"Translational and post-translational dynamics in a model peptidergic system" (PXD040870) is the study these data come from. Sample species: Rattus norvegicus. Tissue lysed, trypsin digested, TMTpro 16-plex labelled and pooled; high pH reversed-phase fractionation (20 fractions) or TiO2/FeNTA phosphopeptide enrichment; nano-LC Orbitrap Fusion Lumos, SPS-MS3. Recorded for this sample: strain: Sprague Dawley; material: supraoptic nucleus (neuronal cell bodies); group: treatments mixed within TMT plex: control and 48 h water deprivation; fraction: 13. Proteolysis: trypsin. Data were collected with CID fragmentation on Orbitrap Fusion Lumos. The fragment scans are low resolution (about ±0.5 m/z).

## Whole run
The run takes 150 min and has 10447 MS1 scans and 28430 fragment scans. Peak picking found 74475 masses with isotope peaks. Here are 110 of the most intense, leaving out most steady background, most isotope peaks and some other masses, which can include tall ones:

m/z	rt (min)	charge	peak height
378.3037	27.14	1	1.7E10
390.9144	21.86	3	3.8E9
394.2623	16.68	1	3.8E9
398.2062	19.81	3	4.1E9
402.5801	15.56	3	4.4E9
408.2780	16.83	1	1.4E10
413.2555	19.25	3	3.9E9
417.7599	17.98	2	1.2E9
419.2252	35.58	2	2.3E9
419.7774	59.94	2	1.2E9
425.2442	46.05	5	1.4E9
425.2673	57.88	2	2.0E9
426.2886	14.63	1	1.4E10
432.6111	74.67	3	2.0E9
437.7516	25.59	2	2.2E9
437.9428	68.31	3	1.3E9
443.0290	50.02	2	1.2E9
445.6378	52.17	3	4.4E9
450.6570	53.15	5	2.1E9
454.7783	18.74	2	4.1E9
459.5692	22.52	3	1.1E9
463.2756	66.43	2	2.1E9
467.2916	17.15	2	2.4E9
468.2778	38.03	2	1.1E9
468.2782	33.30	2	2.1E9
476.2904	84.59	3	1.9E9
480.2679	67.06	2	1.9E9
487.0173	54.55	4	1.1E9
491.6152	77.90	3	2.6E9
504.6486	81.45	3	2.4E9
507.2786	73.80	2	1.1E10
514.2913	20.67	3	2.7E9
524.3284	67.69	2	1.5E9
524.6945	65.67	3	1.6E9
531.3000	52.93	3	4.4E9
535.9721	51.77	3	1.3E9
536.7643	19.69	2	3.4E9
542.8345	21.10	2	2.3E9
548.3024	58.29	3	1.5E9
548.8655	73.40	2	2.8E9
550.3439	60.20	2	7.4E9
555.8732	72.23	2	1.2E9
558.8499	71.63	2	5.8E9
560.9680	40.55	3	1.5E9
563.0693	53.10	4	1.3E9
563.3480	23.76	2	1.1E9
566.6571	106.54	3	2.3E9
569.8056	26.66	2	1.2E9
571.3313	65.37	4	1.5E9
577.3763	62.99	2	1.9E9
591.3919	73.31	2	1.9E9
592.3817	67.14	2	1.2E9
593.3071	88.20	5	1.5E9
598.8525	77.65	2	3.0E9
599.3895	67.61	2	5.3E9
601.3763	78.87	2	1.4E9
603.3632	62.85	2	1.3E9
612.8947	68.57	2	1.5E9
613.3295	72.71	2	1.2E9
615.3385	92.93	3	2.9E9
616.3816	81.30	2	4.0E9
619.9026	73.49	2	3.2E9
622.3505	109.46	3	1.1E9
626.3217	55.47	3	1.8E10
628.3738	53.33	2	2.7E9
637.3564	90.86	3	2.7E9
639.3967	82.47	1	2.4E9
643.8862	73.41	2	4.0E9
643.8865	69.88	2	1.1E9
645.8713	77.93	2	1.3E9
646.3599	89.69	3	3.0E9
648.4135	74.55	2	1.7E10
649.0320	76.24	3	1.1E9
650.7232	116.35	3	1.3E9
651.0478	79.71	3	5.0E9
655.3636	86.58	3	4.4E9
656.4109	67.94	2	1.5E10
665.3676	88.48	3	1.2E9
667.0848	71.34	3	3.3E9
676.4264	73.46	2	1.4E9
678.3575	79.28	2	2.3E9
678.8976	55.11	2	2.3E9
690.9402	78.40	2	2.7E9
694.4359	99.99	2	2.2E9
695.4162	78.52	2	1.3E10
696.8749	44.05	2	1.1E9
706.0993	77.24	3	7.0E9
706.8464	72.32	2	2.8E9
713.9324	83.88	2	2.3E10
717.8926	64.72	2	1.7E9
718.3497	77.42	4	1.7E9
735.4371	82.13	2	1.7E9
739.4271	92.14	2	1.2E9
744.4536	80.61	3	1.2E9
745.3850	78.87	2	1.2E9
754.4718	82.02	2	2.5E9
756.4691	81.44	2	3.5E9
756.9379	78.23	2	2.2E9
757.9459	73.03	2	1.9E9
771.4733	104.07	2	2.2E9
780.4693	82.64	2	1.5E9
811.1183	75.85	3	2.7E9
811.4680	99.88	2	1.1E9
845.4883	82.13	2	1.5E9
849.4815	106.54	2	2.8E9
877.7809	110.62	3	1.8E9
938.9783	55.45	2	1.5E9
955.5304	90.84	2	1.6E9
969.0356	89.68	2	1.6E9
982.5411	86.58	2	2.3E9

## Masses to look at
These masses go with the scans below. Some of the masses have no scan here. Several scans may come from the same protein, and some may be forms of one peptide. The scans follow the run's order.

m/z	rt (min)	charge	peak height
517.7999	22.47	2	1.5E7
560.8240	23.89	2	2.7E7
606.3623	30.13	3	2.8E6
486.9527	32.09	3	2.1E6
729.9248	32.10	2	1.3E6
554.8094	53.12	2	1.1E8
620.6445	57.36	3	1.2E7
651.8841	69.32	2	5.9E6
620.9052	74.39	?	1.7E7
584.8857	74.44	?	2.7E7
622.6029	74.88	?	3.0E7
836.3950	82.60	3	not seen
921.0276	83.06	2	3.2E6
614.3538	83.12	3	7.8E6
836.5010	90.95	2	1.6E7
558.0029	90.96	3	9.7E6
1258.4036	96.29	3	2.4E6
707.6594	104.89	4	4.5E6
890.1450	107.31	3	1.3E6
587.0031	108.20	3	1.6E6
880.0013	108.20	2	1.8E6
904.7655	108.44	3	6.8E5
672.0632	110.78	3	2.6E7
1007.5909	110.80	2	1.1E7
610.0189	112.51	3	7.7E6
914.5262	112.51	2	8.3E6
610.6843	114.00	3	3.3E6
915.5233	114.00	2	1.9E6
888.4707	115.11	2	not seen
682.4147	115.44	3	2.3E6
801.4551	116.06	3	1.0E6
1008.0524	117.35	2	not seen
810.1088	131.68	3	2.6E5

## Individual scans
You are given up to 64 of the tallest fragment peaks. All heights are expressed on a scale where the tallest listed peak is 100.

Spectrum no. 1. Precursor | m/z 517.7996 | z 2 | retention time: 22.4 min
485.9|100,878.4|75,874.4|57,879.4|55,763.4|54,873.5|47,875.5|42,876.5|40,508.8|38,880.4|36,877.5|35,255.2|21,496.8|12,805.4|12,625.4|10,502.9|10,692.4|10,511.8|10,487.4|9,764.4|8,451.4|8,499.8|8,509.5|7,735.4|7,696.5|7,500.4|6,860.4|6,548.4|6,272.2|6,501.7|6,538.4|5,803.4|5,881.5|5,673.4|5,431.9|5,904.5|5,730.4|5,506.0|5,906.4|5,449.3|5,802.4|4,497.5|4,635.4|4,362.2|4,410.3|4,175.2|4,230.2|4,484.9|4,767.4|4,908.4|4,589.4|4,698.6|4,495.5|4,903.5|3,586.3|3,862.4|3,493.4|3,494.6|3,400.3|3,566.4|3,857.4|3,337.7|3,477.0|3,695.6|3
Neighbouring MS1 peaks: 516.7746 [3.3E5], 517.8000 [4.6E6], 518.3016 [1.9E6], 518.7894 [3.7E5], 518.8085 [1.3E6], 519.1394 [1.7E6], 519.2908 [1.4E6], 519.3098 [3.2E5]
Identified fragments:
175.2: y1 +R
272.2: y2 +P
400.3: y4 +GA
487.4: y5 +S
586.3: y6 +V
673.4: y7 +S
362.2: b1 +[+304.2071]-G
449.3: b2 +S
548.4: b3 +V
635.4: b4 +S
692.4: b5 +G
763.4: b6 +A
860.4: b7 +P
255.2: y2-17
508.8: prec-18^2
764.4: b6 13C
Candidate sequences:
1) [+304.2071]-GSVSGAPR (99%)

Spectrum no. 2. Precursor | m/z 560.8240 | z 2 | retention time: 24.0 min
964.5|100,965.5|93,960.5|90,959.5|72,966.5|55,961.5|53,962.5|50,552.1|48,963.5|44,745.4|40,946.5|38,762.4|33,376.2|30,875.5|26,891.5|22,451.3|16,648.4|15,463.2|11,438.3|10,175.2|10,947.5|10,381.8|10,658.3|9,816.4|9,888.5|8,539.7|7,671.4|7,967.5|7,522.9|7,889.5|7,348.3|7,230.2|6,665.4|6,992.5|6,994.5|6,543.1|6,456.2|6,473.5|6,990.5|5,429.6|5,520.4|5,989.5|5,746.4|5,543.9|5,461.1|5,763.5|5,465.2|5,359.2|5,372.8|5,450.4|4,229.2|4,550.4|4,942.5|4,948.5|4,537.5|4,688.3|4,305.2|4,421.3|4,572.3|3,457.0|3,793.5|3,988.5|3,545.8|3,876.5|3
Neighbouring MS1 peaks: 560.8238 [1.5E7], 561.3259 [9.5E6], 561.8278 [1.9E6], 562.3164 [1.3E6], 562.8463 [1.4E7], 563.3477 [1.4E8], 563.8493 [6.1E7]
Identified fragments:
175.2: y1 +R
359.2: y3 +LA
658.3: y6 +GQN
745.4: y7 +S
376.2: b1 +[+304.2071]-A
463.2: b2 +S
520.4: b3 +G
648.4: b4 +Q
762.4: b5 +N
875.5: b6 +L
946.5: b7 +A
229.2: y2-17
456.2: y4-17
348.3: a1
552.1: prec-18^2
746.4: y7 13C
763.5: b5 13C
876.5: b6 13C
947.5: b7 13C
Candidate sequences:
1) [+304.2071]-ASGQNLAR (99%)

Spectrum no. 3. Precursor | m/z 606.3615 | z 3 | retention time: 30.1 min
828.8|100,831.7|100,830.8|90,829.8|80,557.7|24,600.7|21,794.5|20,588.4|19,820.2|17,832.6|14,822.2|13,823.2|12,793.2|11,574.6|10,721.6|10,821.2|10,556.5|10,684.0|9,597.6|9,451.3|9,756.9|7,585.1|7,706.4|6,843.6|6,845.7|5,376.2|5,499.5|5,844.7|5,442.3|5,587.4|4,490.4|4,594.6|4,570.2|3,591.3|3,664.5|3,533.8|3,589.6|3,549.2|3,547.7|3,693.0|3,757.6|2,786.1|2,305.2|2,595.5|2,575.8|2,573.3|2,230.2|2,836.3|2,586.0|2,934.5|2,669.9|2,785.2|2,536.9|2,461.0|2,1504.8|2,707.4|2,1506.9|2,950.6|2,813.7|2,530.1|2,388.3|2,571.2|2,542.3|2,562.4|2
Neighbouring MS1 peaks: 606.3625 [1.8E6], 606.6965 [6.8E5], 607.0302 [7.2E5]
Identified fragments:
451.3: y1 +K[+304.2071]
442.3: y2^2 +K[+304.2071]
499.5: y3^2 +N
556.5: y4^2 +N
664.5: y6^2 +SE
721.6: y7^2 +N
376.2: b1 +[+304.2071]-A
490.4: b2 +N
706.4: b4 +SE
820.2: b5 +N
934.5: b6 +N
684.0: b7^2 +K[+304.2071]
549.2: a3
600.7: prec-18^3
707.4: b4 13C
821.2: b5 13C
Candidate sequences:
1) [+304.2071]-ANSENNK[+304.2071]K[+304.2071] (90%)

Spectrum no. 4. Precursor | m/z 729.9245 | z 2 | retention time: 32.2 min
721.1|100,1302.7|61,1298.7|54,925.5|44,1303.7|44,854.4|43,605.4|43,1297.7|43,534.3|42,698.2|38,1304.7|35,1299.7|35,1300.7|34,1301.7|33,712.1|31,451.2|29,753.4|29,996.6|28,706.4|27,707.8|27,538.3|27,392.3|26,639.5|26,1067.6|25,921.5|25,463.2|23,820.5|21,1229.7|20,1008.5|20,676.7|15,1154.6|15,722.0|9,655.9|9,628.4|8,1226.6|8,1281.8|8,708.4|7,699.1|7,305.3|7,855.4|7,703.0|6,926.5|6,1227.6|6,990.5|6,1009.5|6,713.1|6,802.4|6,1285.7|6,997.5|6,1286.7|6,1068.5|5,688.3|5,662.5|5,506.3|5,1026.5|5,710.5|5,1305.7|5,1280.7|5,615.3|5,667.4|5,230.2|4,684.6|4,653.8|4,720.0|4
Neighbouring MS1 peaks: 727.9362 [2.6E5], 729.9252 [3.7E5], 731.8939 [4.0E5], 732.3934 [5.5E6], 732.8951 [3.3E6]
Identified fragments:
451.2: y1 +K[+304.2071]
538.3: y2 +S
639.5: y3 +T
753.4: y4 +N
854.4: y5 +T
925.5: y6 +A
996.6: y7 +A
1067.6: y8 +A
392.3: b1 +[+304.2071]-S
463.2: b2 +A
534.3: b3 +A
605.4: b4 +A
706.4: b5 +T
820.5: b6 +N
921.5: b7 +T
1008.5: b8 +S
688.3: b5-18
802.4: b6-18
990.5: b8-18
506.3: a3
721.1: prec-18^2
855.4: y5 13C
926.5: y6 13C
997.5: y7 13C
1009.5: b8 13C
1068.5: y8 13C
Candidate sequences:
1) [+304.2071]-SAAATNTSK[+304.2071] (99%)

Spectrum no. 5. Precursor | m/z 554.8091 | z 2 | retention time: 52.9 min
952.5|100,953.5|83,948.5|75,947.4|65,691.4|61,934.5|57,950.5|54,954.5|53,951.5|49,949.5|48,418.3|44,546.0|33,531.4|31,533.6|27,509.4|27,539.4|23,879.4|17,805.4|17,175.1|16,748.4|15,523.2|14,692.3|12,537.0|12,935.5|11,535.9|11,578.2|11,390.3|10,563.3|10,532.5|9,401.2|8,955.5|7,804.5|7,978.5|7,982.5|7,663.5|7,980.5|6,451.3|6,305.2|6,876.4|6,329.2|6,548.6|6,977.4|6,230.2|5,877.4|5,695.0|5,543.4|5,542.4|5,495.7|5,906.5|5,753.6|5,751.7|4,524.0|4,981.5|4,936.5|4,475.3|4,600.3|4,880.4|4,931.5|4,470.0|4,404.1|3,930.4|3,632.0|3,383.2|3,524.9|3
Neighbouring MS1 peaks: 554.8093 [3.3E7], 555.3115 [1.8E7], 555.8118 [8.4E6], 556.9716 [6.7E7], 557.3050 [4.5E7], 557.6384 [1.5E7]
Identified fragments:
175.1: y1 +R
578.2: y5
691.4: y6 +L
531.4: b2 +[+304.2071]-LL
748.4: b4 +C[+57.0215]G
805.4: b5 +G
934.5: b6 +E
401.2: y4-17
390.3: a1
663.5: a3
906.5: a6
418.3: b1 or y4
546.0: prec-18^2
532.5: b2 13C
692.3: y6 13C
935.5: b6 13C
Candidate sequences:
1) [+304.2071]-LLC[+57.0215]GGER (95%)

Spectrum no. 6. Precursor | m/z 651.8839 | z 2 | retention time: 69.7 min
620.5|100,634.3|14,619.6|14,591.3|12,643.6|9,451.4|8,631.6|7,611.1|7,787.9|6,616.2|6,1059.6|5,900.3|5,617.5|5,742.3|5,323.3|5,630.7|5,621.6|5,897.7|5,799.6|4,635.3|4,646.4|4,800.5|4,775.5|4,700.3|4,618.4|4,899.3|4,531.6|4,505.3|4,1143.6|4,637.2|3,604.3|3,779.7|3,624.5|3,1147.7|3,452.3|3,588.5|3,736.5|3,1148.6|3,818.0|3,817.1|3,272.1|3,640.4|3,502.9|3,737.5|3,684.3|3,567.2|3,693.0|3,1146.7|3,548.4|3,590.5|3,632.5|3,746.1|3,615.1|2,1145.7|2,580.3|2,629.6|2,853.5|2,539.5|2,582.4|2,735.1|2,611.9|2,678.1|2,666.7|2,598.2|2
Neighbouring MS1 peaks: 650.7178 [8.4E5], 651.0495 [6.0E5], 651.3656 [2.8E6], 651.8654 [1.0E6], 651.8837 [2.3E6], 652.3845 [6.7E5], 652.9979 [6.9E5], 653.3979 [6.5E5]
Identified fragments: none made
Candidate sequences: no confident match

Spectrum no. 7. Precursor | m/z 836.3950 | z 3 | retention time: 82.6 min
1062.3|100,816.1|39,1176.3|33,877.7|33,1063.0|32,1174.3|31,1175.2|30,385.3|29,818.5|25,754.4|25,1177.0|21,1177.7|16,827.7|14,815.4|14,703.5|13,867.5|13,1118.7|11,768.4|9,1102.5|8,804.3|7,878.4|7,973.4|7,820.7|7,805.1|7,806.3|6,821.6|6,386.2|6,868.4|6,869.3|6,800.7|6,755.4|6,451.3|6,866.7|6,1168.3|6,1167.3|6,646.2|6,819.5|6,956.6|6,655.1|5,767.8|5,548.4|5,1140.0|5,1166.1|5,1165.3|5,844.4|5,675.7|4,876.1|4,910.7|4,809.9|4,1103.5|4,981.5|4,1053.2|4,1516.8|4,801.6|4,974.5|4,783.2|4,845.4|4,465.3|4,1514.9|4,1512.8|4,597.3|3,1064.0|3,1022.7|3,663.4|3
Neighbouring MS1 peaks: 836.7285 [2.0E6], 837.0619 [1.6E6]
Identified fragments:
385.3: y3 +LPR
844.4: y7
973.4: y8 +E
1102.5: y9 +E
877.7: y15^2
465.3: b1 +[+304.2071]-C[+57.0215]
754.4: b3 +C[+57.0215]E
867.5: b4 +L
703.5: b9^2
876.1: b12^2 +EES
1062.3: b15^2 +C[+57.0215]PD
1118.7: b16^2 +L
1167.3: b17^2 +P
1516.8: b10-18
386.2: y3 13C
755.4: b3 13C
868.4: b4 13C
974.5: y8 13C
1103.5: y9 13C
Candidate sequences:
1) [+304.2071]-C[+57.0215]C[+57.0215]ELPGLRDEESC[+57.0215]PDLPR (99%)

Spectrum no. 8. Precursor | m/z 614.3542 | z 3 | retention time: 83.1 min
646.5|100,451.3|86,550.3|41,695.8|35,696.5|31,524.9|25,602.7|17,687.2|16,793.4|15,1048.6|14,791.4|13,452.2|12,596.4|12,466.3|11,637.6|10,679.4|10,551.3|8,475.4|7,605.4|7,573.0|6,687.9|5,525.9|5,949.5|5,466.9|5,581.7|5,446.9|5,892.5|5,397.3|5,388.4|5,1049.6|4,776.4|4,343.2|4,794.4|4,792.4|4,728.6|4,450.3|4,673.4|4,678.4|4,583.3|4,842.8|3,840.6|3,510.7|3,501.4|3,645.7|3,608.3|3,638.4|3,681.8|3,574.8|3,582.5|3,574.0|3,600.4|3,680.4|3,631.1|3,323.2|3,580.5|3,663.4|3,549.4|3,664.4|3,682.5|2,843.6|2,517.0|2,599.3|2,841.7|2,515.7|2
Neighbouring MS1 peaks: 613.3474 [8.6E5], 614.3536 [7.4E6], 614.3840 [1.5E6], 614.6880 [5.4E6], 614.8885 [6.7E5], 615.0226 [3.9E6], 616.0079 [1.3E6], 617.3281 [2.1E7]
Identified fragments:
451.3: y1 +K[+304.2071]
550.3: y2 +V
679.4: y3 +E
793.4: y4 +N
663.4: b3 +[+304.2071]-MNL
791.4: b4 +Q
1048.6: b7 +TGV
524.9: b7^2
695.8: b10^2 +NEV
776.4: y4-17
466.3: b6-18^2 or y6-18^2
637.6: y9-18^2 or b9-18^2
646.5: y9^2 or b9^2
452.2: y1 13C
551.3: y2 13C
680.4: y3 13C
792.4: b4 13C
794.4: y4 13C
1049.6: b7 13C
Candidate sequences:
1) [+304.2071]-MNLQTGVNEVK[+304.2071] (99%)

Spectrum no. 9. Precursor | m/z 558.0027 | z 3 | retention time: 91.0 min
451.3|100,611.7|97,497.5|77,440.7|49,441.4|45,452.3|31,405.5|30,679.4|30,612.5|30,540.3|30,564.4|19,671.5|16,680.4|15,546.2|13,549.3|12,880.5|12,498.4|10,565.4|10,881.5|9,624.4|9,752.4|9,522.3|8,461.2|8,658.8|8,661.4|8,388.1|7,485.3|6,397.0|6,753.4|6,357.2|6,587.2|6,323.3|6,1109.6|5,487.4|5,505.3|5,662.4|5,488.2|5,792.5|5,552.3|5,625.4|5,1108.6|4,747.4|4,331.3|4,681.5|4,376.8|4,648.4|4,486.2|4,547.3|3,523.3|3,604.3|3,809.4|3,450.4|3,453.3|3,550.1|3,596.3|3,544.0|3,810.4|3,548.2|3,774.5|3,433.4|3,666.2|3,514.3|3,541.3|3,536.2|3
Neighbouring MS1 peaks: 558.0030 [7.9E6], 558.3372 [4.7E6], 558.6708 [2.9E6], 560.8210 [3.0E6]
Identified fragments:
451.3: y1 +K[+304.2071]
564.4: y2 +L
679.4: y3 +D
792.5: y4 +L
461.2: b2 +[+304.2071]-GV
624.4: b3 +Y
752.4: b4 +Q
809.4: b5 +G
405.5: b5^2
880.5: b6 +A
440.7: b6^2
497.5: b7^2 +L
1108.6: b8 +D
611.7: b9^2 +L
661.4: y3-18
774.5: y4-18
596.3: a3
452.3: y1 13C
625.4: b3 13C
680.4: y3 13C
Candidate sequences:
1) [+304.2071]-GVYQGALDLK[+304.2071] (99%)

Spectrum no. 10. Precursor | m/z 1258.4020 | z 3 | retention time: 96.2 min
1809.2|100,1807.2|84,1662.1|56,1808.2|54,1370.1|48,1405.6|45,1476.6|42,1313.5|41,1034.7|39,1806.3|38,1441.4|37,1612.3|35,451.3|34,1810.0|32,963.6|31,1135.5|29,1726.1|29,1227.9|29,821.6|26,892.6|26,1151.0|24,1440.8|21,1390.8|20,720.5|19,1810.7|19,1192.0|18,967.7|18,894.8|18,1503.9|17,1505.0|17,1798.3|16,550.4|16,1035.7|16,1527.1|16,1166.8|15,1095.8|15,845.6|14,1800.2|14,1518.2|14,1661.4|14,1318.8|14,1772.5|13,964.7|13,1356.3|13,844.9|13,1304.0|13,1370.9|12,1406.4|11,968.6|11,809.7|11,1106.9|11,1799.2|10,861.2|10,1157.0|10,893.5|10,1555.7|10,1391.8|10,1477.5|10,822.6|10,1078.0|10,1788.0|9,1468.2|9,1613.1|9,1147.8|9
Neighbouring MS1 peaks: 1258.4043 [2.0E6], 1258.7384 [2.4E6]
Identified fragments:
451.3: y1 +K[+304.2071]
550.4: y2 +V
821.6: y11^2
1106.9: y16^2
1390.8: y21^2
1318.8: b9
845.6: b12^2 +IEE
1555.7: b24^2
1612.3: b25^2 +L
1662.1: b26^2 +V
Candidate sequences:
1) VK[+304.2071]HPNIVLLIEEMDVPTELYLVMELVK[+304.2071] (70%)

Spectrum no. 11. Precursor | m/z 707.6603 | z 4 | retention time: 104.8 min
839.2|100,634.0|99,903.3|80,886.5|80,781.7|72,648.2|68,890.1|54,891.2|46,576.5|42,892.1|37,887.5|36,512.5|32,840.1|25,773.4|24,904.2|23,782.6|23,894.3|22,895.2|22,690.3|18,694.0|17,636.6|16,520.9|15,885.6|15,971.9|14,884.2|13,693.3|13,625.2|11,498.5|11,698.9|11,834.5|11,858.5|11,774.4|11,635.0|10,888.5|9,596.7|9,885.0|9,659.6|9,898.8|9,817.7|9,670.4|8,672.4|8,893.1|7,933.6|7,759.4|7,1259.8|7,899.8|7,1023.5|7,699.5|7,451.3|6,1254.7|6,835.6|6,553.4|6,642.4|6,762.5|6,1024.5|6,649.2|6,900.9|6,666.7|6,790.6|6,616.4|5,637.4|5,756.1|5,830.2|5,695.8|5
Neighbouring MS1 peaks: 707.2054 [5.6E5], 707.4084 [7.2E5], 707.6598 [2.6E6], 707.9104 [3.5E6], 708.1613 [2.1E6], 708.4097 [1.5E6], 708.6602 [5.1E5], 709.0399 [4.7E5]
Identified fragments:
834.5: y5
933.6: y6 +V
659.6: y10^2
781.7: y12^2 +FP
839.2: y13^2 +D
903.3: y14^2 +Q
971.9: y15^2 +H
648.2: y15^3
553.4: b2 +[+304.2071]-TF
773.4: b4 +YG
886.5: b5 +L
1023.5: b6 +H
512.5: b6^2
576.5: b7^2 +Q
634.0: b8^2 +D
756.1: b10^2 +FP
898.8: b13^2 +SVV
858.5: a5
774.4: b4 13C
835.6: y5 13C
887.5: b5 13C
Candidate sequences:
1) [+304.2071]-TFYGLHQDFPSVVVVGLGK[+304.2071]R (99%)

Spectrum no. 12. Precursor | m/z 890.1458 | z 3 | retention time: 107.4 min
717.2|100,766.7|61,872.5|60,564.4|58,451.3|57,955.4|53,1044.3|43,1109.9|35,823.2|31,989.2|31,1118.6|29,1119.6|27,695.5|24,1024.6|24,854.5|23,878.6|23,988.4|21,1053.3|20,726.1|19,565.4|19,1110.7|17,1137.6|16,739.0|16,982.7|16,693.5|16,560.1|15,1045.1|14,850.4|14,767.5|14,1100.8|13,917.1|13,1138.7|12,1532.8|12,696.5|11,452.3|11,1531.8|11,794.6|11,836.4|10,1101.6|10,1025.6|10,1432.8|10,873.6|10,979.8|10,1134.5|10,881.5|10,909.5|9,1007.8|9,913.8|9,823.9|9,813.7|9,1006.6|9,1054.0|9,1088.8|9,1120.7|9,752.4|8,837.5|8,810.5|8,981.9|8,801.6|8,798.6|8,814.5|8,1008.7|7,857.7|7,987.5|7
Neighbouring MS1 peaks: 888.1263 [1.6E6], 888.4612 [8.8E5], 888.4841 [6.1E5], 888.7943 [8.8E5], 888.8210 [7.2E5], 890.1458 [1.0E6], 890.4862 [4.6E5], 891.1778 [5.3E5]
Identified fragments:
451.3: y1 +K[+304.2071]
564.4: y2 +L
693.5: y3 +E
794.6: y4 +T
909.5: y5 +D
1024.6: y6 +D
1137.6: y7 +I
1118.6: b7
1432.8: b10 +SNL
717.2: b10^2
1531.8: b11 +V
766.7: b11^2
823.2: b12^2 +I
988.4: b15^2 +DDT
1053.3: b16^2 +E
1109.9: b17^2 +L
1006.6: y6-18
1532.8: y11-18
1044.3: b16-18^2
452.3: y1 13C
565.4: y2 13C
1025.6: y6 13C
1138.7: y7 13C
Candidate sequences:
1) [+304.2071]-VENQEN[+0.9840]VSNLVIDDTELK[+304.2071] (45%)
2) [+304.2071]-VEN[+0.9840]QENVSNLVIDDTELK[+304.2071] (45%)
3) [+304.2071]-VENQ[+0.9840]ENVSNLVIDDTELK[+304.2071] (5%)
Same sequence; the site is what is uncertain.

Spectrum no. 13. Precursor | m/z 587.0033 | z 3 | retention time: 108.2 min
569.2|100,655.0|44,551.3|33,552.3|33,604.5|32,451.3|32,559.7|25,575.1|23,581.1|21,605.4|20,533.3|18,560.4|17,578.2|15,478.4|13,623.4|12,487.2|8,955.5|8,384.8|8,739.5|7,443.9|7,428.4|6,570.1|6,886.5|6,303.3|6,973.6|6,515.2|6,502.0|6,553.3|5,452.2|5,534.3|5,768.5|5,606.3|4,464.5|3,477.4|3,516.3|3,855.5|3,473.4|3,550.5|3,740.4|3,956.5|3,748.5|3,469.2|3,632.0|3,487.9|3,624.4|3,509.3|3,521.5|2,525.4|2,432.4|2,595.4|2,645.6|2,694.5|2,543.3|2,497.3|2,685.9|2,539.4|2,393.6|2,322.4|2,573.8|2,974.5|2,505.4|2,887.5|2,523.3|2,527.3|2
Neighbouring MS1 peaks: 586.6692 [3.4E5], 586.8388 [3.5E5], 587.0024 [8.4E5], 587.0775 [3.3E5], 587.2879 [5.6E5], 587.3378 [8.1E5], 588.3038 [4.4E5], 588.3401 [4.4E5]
Identified fragments:
451.3: y1 +K[+304.2071]
552.3: y2 +T
623.4: y3 +A
739.5: b4
886.5: b5 +F
973.6: b6 +S
487.2: b6^2
569.2: b7^2 +Y
604.5: b8^2 +A
655.0: b9^2 +T
768.5: y4-18
855.5: y5-18
955.5: b6-18
478.4: b6-18^2
559.7: b7-18^2
581.1: prec-18^3
452.2: y1 13C
553.3: y2 13C
624.4: y3 13C
740.4: b4 13C
887.5: b5 13C
956.5: b6-18 13C
974.5: b6 13C
Candidate sequences:
1) [+304.2071]-SFSIFSYATK[+304.2071] (99%)

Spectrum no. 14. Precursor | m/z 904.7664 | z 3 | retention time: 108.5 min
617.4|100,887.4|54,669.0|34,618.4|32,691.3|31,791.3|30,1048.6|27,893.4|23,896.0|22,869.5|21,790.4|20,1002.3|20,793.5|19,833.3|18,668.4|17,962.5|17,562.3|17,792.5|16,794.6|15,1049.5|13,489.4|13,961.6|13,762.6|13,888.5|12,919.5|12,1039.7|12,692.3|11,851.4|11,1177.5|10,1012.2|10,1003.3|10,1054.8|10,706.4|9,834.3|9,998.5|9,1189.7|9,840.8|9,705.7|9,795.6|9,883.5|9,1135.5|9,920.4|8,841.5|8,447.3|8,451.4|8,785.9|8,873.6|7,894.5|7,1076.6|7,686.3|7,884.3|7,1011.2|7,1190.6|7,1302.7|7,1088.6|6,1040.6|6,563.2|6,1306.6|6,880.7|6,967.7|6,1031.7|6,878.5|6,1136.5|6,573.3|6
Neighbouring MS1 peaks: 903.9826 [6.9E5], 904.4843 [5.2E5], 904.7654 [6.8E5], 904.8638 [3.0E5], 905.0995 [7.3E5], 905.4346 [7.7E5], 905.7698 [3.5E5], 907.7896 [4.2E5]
Identified fragments:
447.3: y5
562.3: y6 +D
691.3: y7 +E
790.4: y8 +V
919.5: y9 +E
1135.5: y11 +SE
705.7: y13^2 +M[+15.9949]Q
762.6: y14^2 +L
489.4: b2 +[+304.2071]-AL
617.4: b3 +Q
962.5: b6 +PPC[+47.9847]
1076.6: b7 +N
1189.7: b8 +L
1302.7: b9 +L
1177.5: b18^2
793.5: b5-18
1048.6: y19^2 or y10
563.2: y6 13C
618.4: b3 13C
692.3: y7 13C
920.4: y9 13C
1136.5: y11 13C
1190.6: b8 13C
Candidate sequences:
1) [+304.2071]-ALQPPC[+47.9847]NLLM[+15.9949]QSEEVEDSGGAR (85%)

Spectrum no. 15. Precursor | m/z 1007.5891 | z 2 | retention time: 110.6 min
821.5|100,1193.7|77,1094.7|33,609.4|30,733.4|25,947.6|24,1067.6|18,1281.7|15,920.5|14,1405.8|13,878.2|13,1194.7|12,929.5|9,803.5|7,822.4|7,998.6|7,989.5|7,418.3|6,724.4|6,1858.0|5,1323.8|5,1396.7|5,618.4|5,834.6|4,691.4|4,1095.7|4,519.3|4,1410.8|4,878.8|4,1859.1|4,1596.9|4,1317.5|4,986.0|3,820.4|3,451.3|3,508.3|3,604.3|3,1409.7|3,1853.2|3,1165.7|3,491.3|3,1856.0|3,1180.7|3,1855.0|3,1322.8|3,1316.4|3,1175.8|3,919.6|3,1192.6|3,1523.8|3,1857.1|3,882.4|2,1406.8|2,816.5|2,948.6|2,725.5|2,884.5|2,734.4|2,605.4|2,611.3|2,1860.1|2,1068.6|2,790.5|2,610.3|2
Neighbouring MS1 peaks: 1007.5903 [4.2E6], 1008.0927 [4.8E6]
Identified fragments:
451.3: y1 +K[+304.2071]
508.3: y2 +G
609.4: y3 +T
724.4: y4 +N[+0.9840]
821.5: y5 +P
920.5: y6 +V
1067.6: y7 +F
1180.7: y8 +I
1281.7: y9 +T
1396.7: y10 +D
1596.9: y12 +TV
418.3: b1 +[+304.2071]-L
519.3: b2 +T
618.4: b3 +V
733.4: b4 +D
834.6: b5 +T
947.6: b6 +I
1094.7: b7 +F
1193.7: b8 +V
1405.8: b10 +PN[+0.9840]
803.5: y5-18
816.5: b5-18
929.5: b6-18
1175.8: b8-18
919.6: a6
1165.7: a8
998.6: prec-18^2
610.3: y3 13C
725.5: y4 13C
734.4: b4 13C
822.4: y5 13C
948.6: b6 13C
1068.6: y7 13C
1095.7: b7 13C
1194.7: b8 13C
1406.8: b10 13C
Candidate sequences:
1) [+304.2071]-LTVDTIFVPN[+0.9840]TGK[+304.2071] (99%)

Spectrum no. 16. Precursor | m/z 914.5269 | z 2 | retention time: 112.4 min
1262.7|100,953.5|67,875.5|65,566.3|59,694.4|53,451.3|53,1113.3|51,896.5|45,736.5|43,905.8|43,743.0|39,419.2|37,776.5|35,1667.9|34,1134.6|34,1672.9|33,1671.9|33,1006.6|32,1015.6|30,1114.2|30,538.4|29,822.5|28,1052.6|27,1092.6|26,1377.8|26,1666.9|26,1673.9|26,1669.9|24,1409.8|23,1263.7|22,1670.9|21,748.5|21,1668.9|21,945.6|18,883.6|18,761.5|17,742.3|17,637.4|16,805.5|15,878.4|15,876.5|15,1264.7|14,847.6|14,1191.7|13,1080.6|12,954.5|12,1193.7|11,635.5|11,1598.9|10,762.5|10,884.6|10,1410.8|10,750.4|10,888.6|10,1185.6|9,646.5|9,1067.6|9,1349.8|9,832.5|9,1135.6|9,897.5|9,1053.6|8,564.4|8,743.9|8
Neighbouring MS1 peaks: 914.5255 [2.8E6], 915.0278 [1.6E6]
Identified fragments:
451.3: y1 +K[+304.2071]
637.4: y2 +W
694.4: y3 +G
822.5: y4 +Q
953.5: y5 +M
1052.6: y6 +V
1262.7: y8 +PL
1409.8: y9 +F
419.2: b1 +[+304.2071]-N
566.3: b2 +F
776.5: b4 +PL
875.5: b5 +V
1006.6: b6 +M
1134.6: b7 +Q
1191.7: b8 +G
1377.8: b9 +W
805.5: y4-17
646.5: b3-17
538.4: a2
635.5: a3
748.5: a4
847.6: a5
1349.8: a9
905.8: prec-18^2
876.5: b5 13C
954.5: y5 13C
1053.6: y6 13C
1135.6: b7 13C
1263.7: y8 13C
1410.8: y9 13C
Candidate sequences:
1) [+304.2071]-NFPLVMQGWK[+304.2071] (99%)

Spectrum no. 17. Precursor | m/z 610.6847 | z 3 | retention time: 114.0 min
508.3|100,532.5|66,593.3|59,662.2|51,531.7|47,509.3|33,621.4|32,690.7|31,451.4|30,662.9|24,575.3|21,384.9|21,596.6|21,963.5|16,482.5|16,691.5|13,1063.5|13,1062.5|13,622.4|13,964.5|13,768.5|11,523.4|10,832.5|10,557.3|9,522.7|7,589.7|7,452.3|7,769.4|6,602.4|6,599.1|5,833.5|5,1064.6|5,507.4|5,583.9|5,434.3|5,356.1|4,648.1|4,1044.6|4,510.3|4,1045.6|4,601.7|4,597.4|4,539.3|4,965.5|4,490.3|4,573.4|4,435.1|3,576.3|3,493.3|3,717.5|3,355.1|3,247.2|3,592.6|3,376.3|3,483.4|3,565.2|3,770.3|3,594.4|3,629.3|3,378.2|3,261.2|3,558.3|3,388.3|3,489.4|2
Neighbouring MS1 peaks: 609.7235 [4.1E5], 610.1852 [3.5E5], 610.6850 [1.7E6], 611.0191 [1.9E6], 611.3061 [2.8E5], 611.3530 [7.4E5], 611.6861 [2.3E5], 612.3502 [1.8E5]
Identified fragments:
451.4: y1 +K[+304.2071]
508.3: y2 +G
621.4: y3 +L
768.5: y4 +M[+15.9949]
384.9: y4^2
557.3: y7^2 +DMV
376.3: b1 +[+304.2071]-A
489.4: b2 +I
602.4: b3 +L
717.5: b4 +D
832.5: b5 +D
963.5: b6 +M
482.5: b6^2
1062.5: b7 +V
531.7: b7^2
662.2: b9^2 +M[+15.9949]L
690.7: b10^2 +G
490.3: y2-18
1044.6: b7-18
596.6: b8-18^2
452.3: y1 13C
509.3: y2 13C
622.4: y3 13C
769.4: y4 13C
833.5: b5 13C
964.5: b6 13C
Candidate sequences:
1) [+304.2071]-AILDDMVM[+15.9949]LGK[+304.2071] (99%)

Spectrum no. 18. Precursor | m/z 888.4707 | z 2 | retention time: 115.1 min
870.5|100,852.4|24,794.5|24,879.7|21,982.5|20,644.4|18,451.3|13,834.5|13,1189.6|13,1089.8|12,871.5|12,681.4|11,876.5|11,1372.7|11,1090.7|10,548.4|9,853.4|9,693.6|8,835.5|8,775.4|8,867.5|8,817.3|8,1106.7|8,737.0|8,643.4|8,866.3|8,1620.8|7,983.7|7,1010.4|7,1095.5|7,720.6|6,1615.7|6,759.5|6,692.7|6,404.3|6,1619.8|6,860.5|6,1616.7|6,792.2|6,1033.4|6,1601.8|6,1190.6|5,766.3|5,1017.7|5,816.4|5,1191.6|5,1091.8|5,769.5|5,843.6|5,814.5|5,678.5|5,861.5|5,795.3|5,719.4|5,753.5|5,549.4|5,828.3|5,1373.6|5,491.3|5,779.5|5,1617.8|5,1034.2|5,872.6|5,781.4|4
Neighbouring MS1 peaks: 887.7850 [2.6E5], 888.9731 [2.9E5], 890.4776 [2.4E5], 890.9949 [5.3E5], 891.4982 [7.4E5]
Identified fragments:
982.5: y8
1095.5: y9 +L
548.4: y9^2
1372.7: y11 +NY
404.3: b1 +[+304.2071]-V
681.4: b3 +NY
794.5: b4 +L
1601.8: b11
491.3: y4-17
867.5: y7-18
766.3: a4
879.7: prec-18^2
795.3: b4 13C
983.7: y8 13C
1373.6: y11 13C
Candidate sequences:
1) [+304.2071]-VNYLPFTEAFDR (90%)

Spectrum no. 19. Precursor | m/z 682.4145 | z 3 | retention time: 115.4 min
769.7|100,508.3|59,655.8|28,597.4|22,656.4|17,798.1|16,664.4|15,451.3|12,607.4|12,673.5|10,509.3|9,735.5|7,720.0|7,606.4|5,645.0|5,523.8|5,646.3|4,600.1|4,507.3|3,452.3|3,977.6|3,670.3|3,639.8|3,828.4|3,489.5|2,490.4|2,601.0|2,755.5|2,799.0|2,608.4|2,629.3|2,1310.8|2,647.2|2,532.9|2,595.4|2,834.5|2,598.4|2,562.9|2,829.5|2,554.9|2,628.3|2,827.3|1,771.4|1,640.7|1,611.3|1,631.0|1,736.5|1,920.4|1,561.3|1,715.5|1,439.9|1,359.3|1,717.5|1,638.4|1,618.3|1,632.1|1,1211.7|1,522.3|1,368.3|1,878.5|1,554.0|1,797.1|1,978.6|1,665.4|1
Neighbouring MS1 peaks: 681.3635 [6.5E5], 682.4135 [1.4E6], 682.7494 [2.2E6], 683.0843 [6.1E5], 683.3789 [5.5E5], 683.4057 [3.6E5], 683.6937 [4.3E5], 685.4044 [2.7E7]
Identified fragments:
451.3: y1 +K[+304.2071]
508.3: y2 +G
607.4: y3 +V
735.5: y4 +Q
977.6: b6
489.5: b6^2
1211.7: b8 +SF
606.4: b8^2
1310.8: b9 +V
655.8: b9^2
720.0: b10^2 +Q
769.7: b11^2 +V
798.1: b12^2 +G
523.8: b7-18^2
597.4: b8-18^2
452.3: y1 13C
509.3: y2 13C
608.4: y3 13C
736.5: y4 13C
978.6: b6 13C
Candidate sequences:
1) [+304.2071]-TLPVYVSFVQVGK[+304.2071] (99%)

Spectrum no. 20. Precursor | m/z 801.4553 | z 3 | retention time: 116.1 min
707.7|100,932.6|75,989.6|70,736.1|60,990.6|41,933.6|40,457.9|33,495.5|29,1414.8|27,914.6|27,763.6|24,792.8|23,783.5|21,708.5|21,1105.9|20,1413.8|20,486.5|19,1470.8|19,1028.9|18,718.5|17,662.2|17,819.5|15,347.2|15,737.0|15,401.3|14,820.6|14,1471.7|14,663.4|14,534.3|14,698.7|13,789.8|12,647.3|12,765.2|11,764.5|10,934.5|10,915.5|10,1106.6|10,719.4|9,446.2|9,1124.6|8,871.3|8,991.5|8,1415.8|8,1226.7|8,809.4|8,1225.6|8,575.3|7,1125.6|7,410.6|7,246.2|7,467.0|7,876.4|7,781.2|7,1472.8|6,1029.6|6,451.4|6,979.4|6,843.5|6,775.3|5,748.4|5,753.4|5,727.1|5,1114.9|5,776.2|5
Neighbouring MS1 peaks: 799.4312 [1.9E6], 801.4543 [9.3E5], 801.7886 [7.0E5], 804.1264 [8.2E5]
Identified fragments:
246.2: y2 +AR
347.2: y3 +T
446.2: y4 +V
575.3: y5 +E
662.2: y6 +S
876.4: y8 +IT
1470.8: y14
736.1: y14^2
792.8: y15^2 +I
534.3: b3 +[+304.2071]-ASA
647.3: b4 +L
718.5: b5 +A
819.5: b6 +T
932.6: b7 +I
467.0: b7^2
871.3: b15^2
1028.9: b18^2 +SEV
727.1: y14-18^2
783.5: y15-18^2
495.5: y9^2 or b8^2
707.7: y13^2 or b12^2
914.6: b7-18 or b16^2
989.6: y9 or b8
1413.8: y13 or b12
719.4: b5 13C
933.6: b7 13C
1471.7: y14 13C
Candidate sequences:
1) [+304.2071]-ASALATIGPPTELITSEVTAR (99%)

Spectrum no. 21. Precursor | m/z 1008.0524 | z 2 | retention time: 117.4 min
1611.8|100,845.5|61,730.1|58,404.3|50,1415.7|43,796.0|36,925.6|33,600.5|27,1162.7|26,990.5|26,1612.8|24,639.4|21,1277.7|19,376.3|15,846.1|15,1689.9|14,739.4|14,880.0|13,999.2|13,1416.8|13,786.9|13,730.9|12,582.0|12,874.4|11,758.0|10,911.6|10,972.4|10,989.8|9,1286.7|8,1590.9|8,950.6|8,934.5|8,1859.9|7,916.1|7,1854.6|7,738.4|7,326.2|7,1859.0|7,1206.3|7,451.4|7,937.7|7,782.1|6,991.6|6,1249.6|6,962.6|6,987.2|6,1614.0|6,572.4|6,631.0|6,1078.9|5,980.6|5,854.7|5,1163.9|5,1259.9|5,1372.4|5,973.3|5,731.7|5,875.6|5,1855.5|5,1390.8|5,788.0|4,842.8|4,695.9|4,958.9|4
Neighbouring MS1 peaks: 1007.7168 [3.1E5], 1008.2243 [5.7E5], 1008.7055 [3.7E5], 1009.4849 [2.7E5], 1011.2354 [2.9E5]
Identified fragments:
326.2: y2 +C[+57.0215]F
738.4: y6
1415.7: y12
758.0: y13^2 +V
1611.8: y14 +P
404.3: b1 +[+304.2071]-V
600.5: b3 +PV
1162.7: b8
582.0: b8^2
1277.7: b9 +D
639.4: b9^2
1390.8: b10 +L
695.9: b10^2
739.4: b11^2 +S
1590.9: b12 +I
796.0: b12^2
1689.9: b13 +V
845.5: b13^2
925.6: b14^2 +C[+57.0215]
376.3: a1
572.4: a3
999.2: prec-18^2
1163.9: b8 13C
1416.8: y12 13C
1612.8: y14 13C
Candidate sequences:
1) [+304.2071]-VPVPPRPDDLSIVC[+57.0215]F (99%)

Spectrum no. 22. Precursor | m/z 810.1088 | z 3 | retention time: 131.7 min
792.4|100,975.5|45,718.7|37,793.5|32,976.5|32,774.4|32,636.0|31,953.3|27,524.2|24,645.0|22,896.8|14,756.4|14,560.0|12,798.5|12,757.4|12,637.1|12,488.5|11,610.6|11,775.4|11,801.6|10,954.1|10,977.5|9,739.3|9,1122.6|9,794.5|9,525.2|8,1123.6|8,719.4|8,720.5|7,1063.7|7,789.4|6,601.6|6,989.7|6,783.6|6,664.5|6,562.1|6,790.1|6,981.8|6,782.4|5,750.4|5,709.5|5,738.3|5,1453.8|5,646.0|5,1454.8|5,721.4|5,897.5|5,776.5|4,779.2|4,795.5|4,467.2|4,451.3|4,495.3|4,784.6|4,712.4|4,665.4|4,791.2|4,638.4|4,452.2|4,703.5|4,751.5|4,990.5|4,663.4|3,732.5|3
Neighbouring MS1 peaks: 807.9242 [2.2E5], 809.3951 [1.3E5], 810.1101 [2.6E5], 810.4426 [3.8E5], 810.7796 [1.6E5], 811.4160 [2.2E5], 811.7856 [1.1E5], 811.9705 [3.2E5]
Identified fragments:
467.2: y3 +YER
524.2: y4 +G
750.4: y6 +LL
975.5: y8 +PQ
488.5: y8^2
1122.6: y9 +F
664.5: b3 +[+304.2071]-FLV
989.7: b6 +EPV
560.0: b7^2 +E
610.6: b8^2 +T
1453.8: b10 +SF
896.8: b13^2 +PQL
953.3: b14^2 +L
981.8: b15^2 +G
732.5: y6-18
645.0: b9-18^2
718.7: b10-18^2
525.2: y4 13C
976.5: y8 13C
990.5: b6 13C
1123.6: y9 13C
1454.8: b10 13C
Candidate sequences:
1) [+304.2071]-FLVEPVETSFPQLLGYER (99%)

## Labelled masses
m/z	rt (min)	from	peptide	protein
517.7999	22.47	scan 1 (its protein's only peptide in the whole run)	[+304.2071]-GSVSGAPR	Crh (rests on one peptide)
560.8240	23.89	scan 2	[+304.2071]-ASGQNLAR	Lap3
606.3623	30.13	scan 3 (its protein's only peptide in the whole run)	[+304.2071]-ANSENNK[+304.2071]K[+304.2071]	Bltp1 (rests on one peptide)
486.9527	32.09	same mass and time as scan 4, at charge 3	[+304.2071]-SAAATNTSK[+304.2071]	Ank3
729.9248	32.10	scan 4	[+304.2071]-SAAATNTSK[+304.2071]	Ank3
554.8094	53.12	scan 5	[+304.2071]-LLC[+57.0215]GGER	Aldh1b1
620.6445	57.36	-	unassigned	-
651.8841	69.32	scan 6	unassigned	-
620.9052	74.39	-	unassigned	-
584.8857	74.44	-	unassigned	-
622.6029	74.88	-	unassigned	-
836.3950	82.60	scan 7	[+304.2071]-C[+57.0215]C[+57.0215]ELPGLRDEESC[+57.0215]PDLPR	Col14a1
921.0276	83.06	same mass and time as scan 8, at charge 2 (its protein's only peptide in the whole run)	[+304.2071]-MNLQTGVNEVK[+304.2071]	Sil1 (rests on one peptide)
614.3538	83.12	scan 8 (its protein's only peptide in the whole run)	[+304.2071]-MNLQTGVNEVK[+304.2071]	Sil1 (rests on one peptide)
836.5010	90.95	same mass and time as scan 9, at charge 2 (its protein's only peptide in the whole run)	[+304.2071]-GVYQGALDLK[+304.2071]	Trim25 (rests on one peptide)
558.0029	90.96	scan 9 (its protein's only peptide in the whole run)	[+304.2071]-GVYQGALDLK[+304.2071]	Trim25 (rests on one peptide)
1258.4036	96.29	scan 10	VK[+304.2071]HPNIVLLIEEMDVPTELYLVMELVK[+304.2071] (uncertain)	Dclk1, if the peptide is right
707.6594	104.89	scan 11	[+304.2071]-TFYGLHQDFPSVVVVGLGK[+304.2071]R	Lap3
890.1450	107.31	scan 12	[+304.2071]-VENQEN[+0.9840]VSNLVIDDTELK[+304.2071] (site uncertain)	Cap1
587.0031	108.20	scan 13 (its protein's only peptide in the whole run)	[+304.2071]-SFSIFSYATK[+304.2071]	Crp (rests on one peptide)
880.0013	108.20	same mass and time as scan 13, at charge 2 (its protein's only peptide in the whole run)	[+304.2071]-SFSIFSYATK[+304.2071]	Crp (rests on one peptide)
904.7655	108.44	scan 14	[+304.2071]-ALQPPC[+47.9847]NLLM[+15.9949]QSEEVEDSGGAR	Acsl6
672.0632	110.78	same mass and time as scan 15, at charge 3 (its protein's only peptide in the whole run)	[+304.2071]-LTVDTIFVPN[+0.9840]TGK[+304.2071]	Vdac3 (rests on one peptide)
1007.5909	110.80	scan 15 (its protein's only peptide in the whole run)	[+304.2071]-LTVDTIFVPN[+0.9840]TGK[+304.2071]	Vdac3 (rests on one peptide)
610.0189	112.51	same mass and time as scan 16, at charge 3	[+304.2071]-NFPLVMQGWK[+304.2071]	Aldh1b1
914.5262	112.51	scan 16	[+304.2071]-NFPLVMQGWK[+304.2071]	Aldh1b1
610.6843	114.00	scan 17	[+304.2071]-AILDDMVM[+15.9949]LGK[+304.2071]	Acsl6
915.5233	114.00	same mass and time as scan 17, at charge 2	[+304.2071]-AILDDMVM[+15.9949]LGK[+304.2071]	Acsl6
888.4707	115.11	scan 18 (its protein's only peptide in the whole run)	[+304.2071]-VNYLPFTEAFDR	Selenon (rests on one peptide)
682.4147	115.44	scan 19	[+304.2071]-TLPVYVSFVQVGK[+304.2071]	Ank3
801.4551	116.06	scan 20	[+304.2071]-ASALATIGPPTELITSEVTAR	Col14a1
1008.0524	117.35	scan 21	[+304.2071]-VPVPPRPDDLSIVC[+57.0215]F	Acsl6
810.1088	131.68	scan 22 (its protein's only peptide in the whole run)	[+304.2071]-FLVEPVETSFPQLLGYER	Mettl22 (rests on one peptide)

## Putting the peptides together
- Scans 2 and 11: 2 peptides of Cytosol aminopeptidase (Lap3, Q68FS4). These scans cover residues 85-104 and 193-200 of its 519 residues.
- Scans 4 and 19: 2 peptides of Ankyrin 3 (Ank3, A0ABK0M8U1). These scans cover residues 3036-3048 and 3641-3649 of its 4292 residues.
- Scans 5 and 16: 2 peptides of Aldehyde dehydrogenase X, mitochondrial (Aldh1b1, Q66HF8). These scans cover residues 188-197 and 386-392 of its 519 residues.
- Scans 7 and 20: 2 peptides of Collagen alpha-1(XIV) chain (Col14a1, A6HRH1). These scans cover residues 348-368 and 1430-1447 of its 1794 residues.
- Scans 14, 17 and 21: 3 peptides of Long-chain-fatty-acid--CoA ligase 6 (Acsl6, P33124). These scans cover residues 50-71, 261-275 and 633-643 of its 697 residues.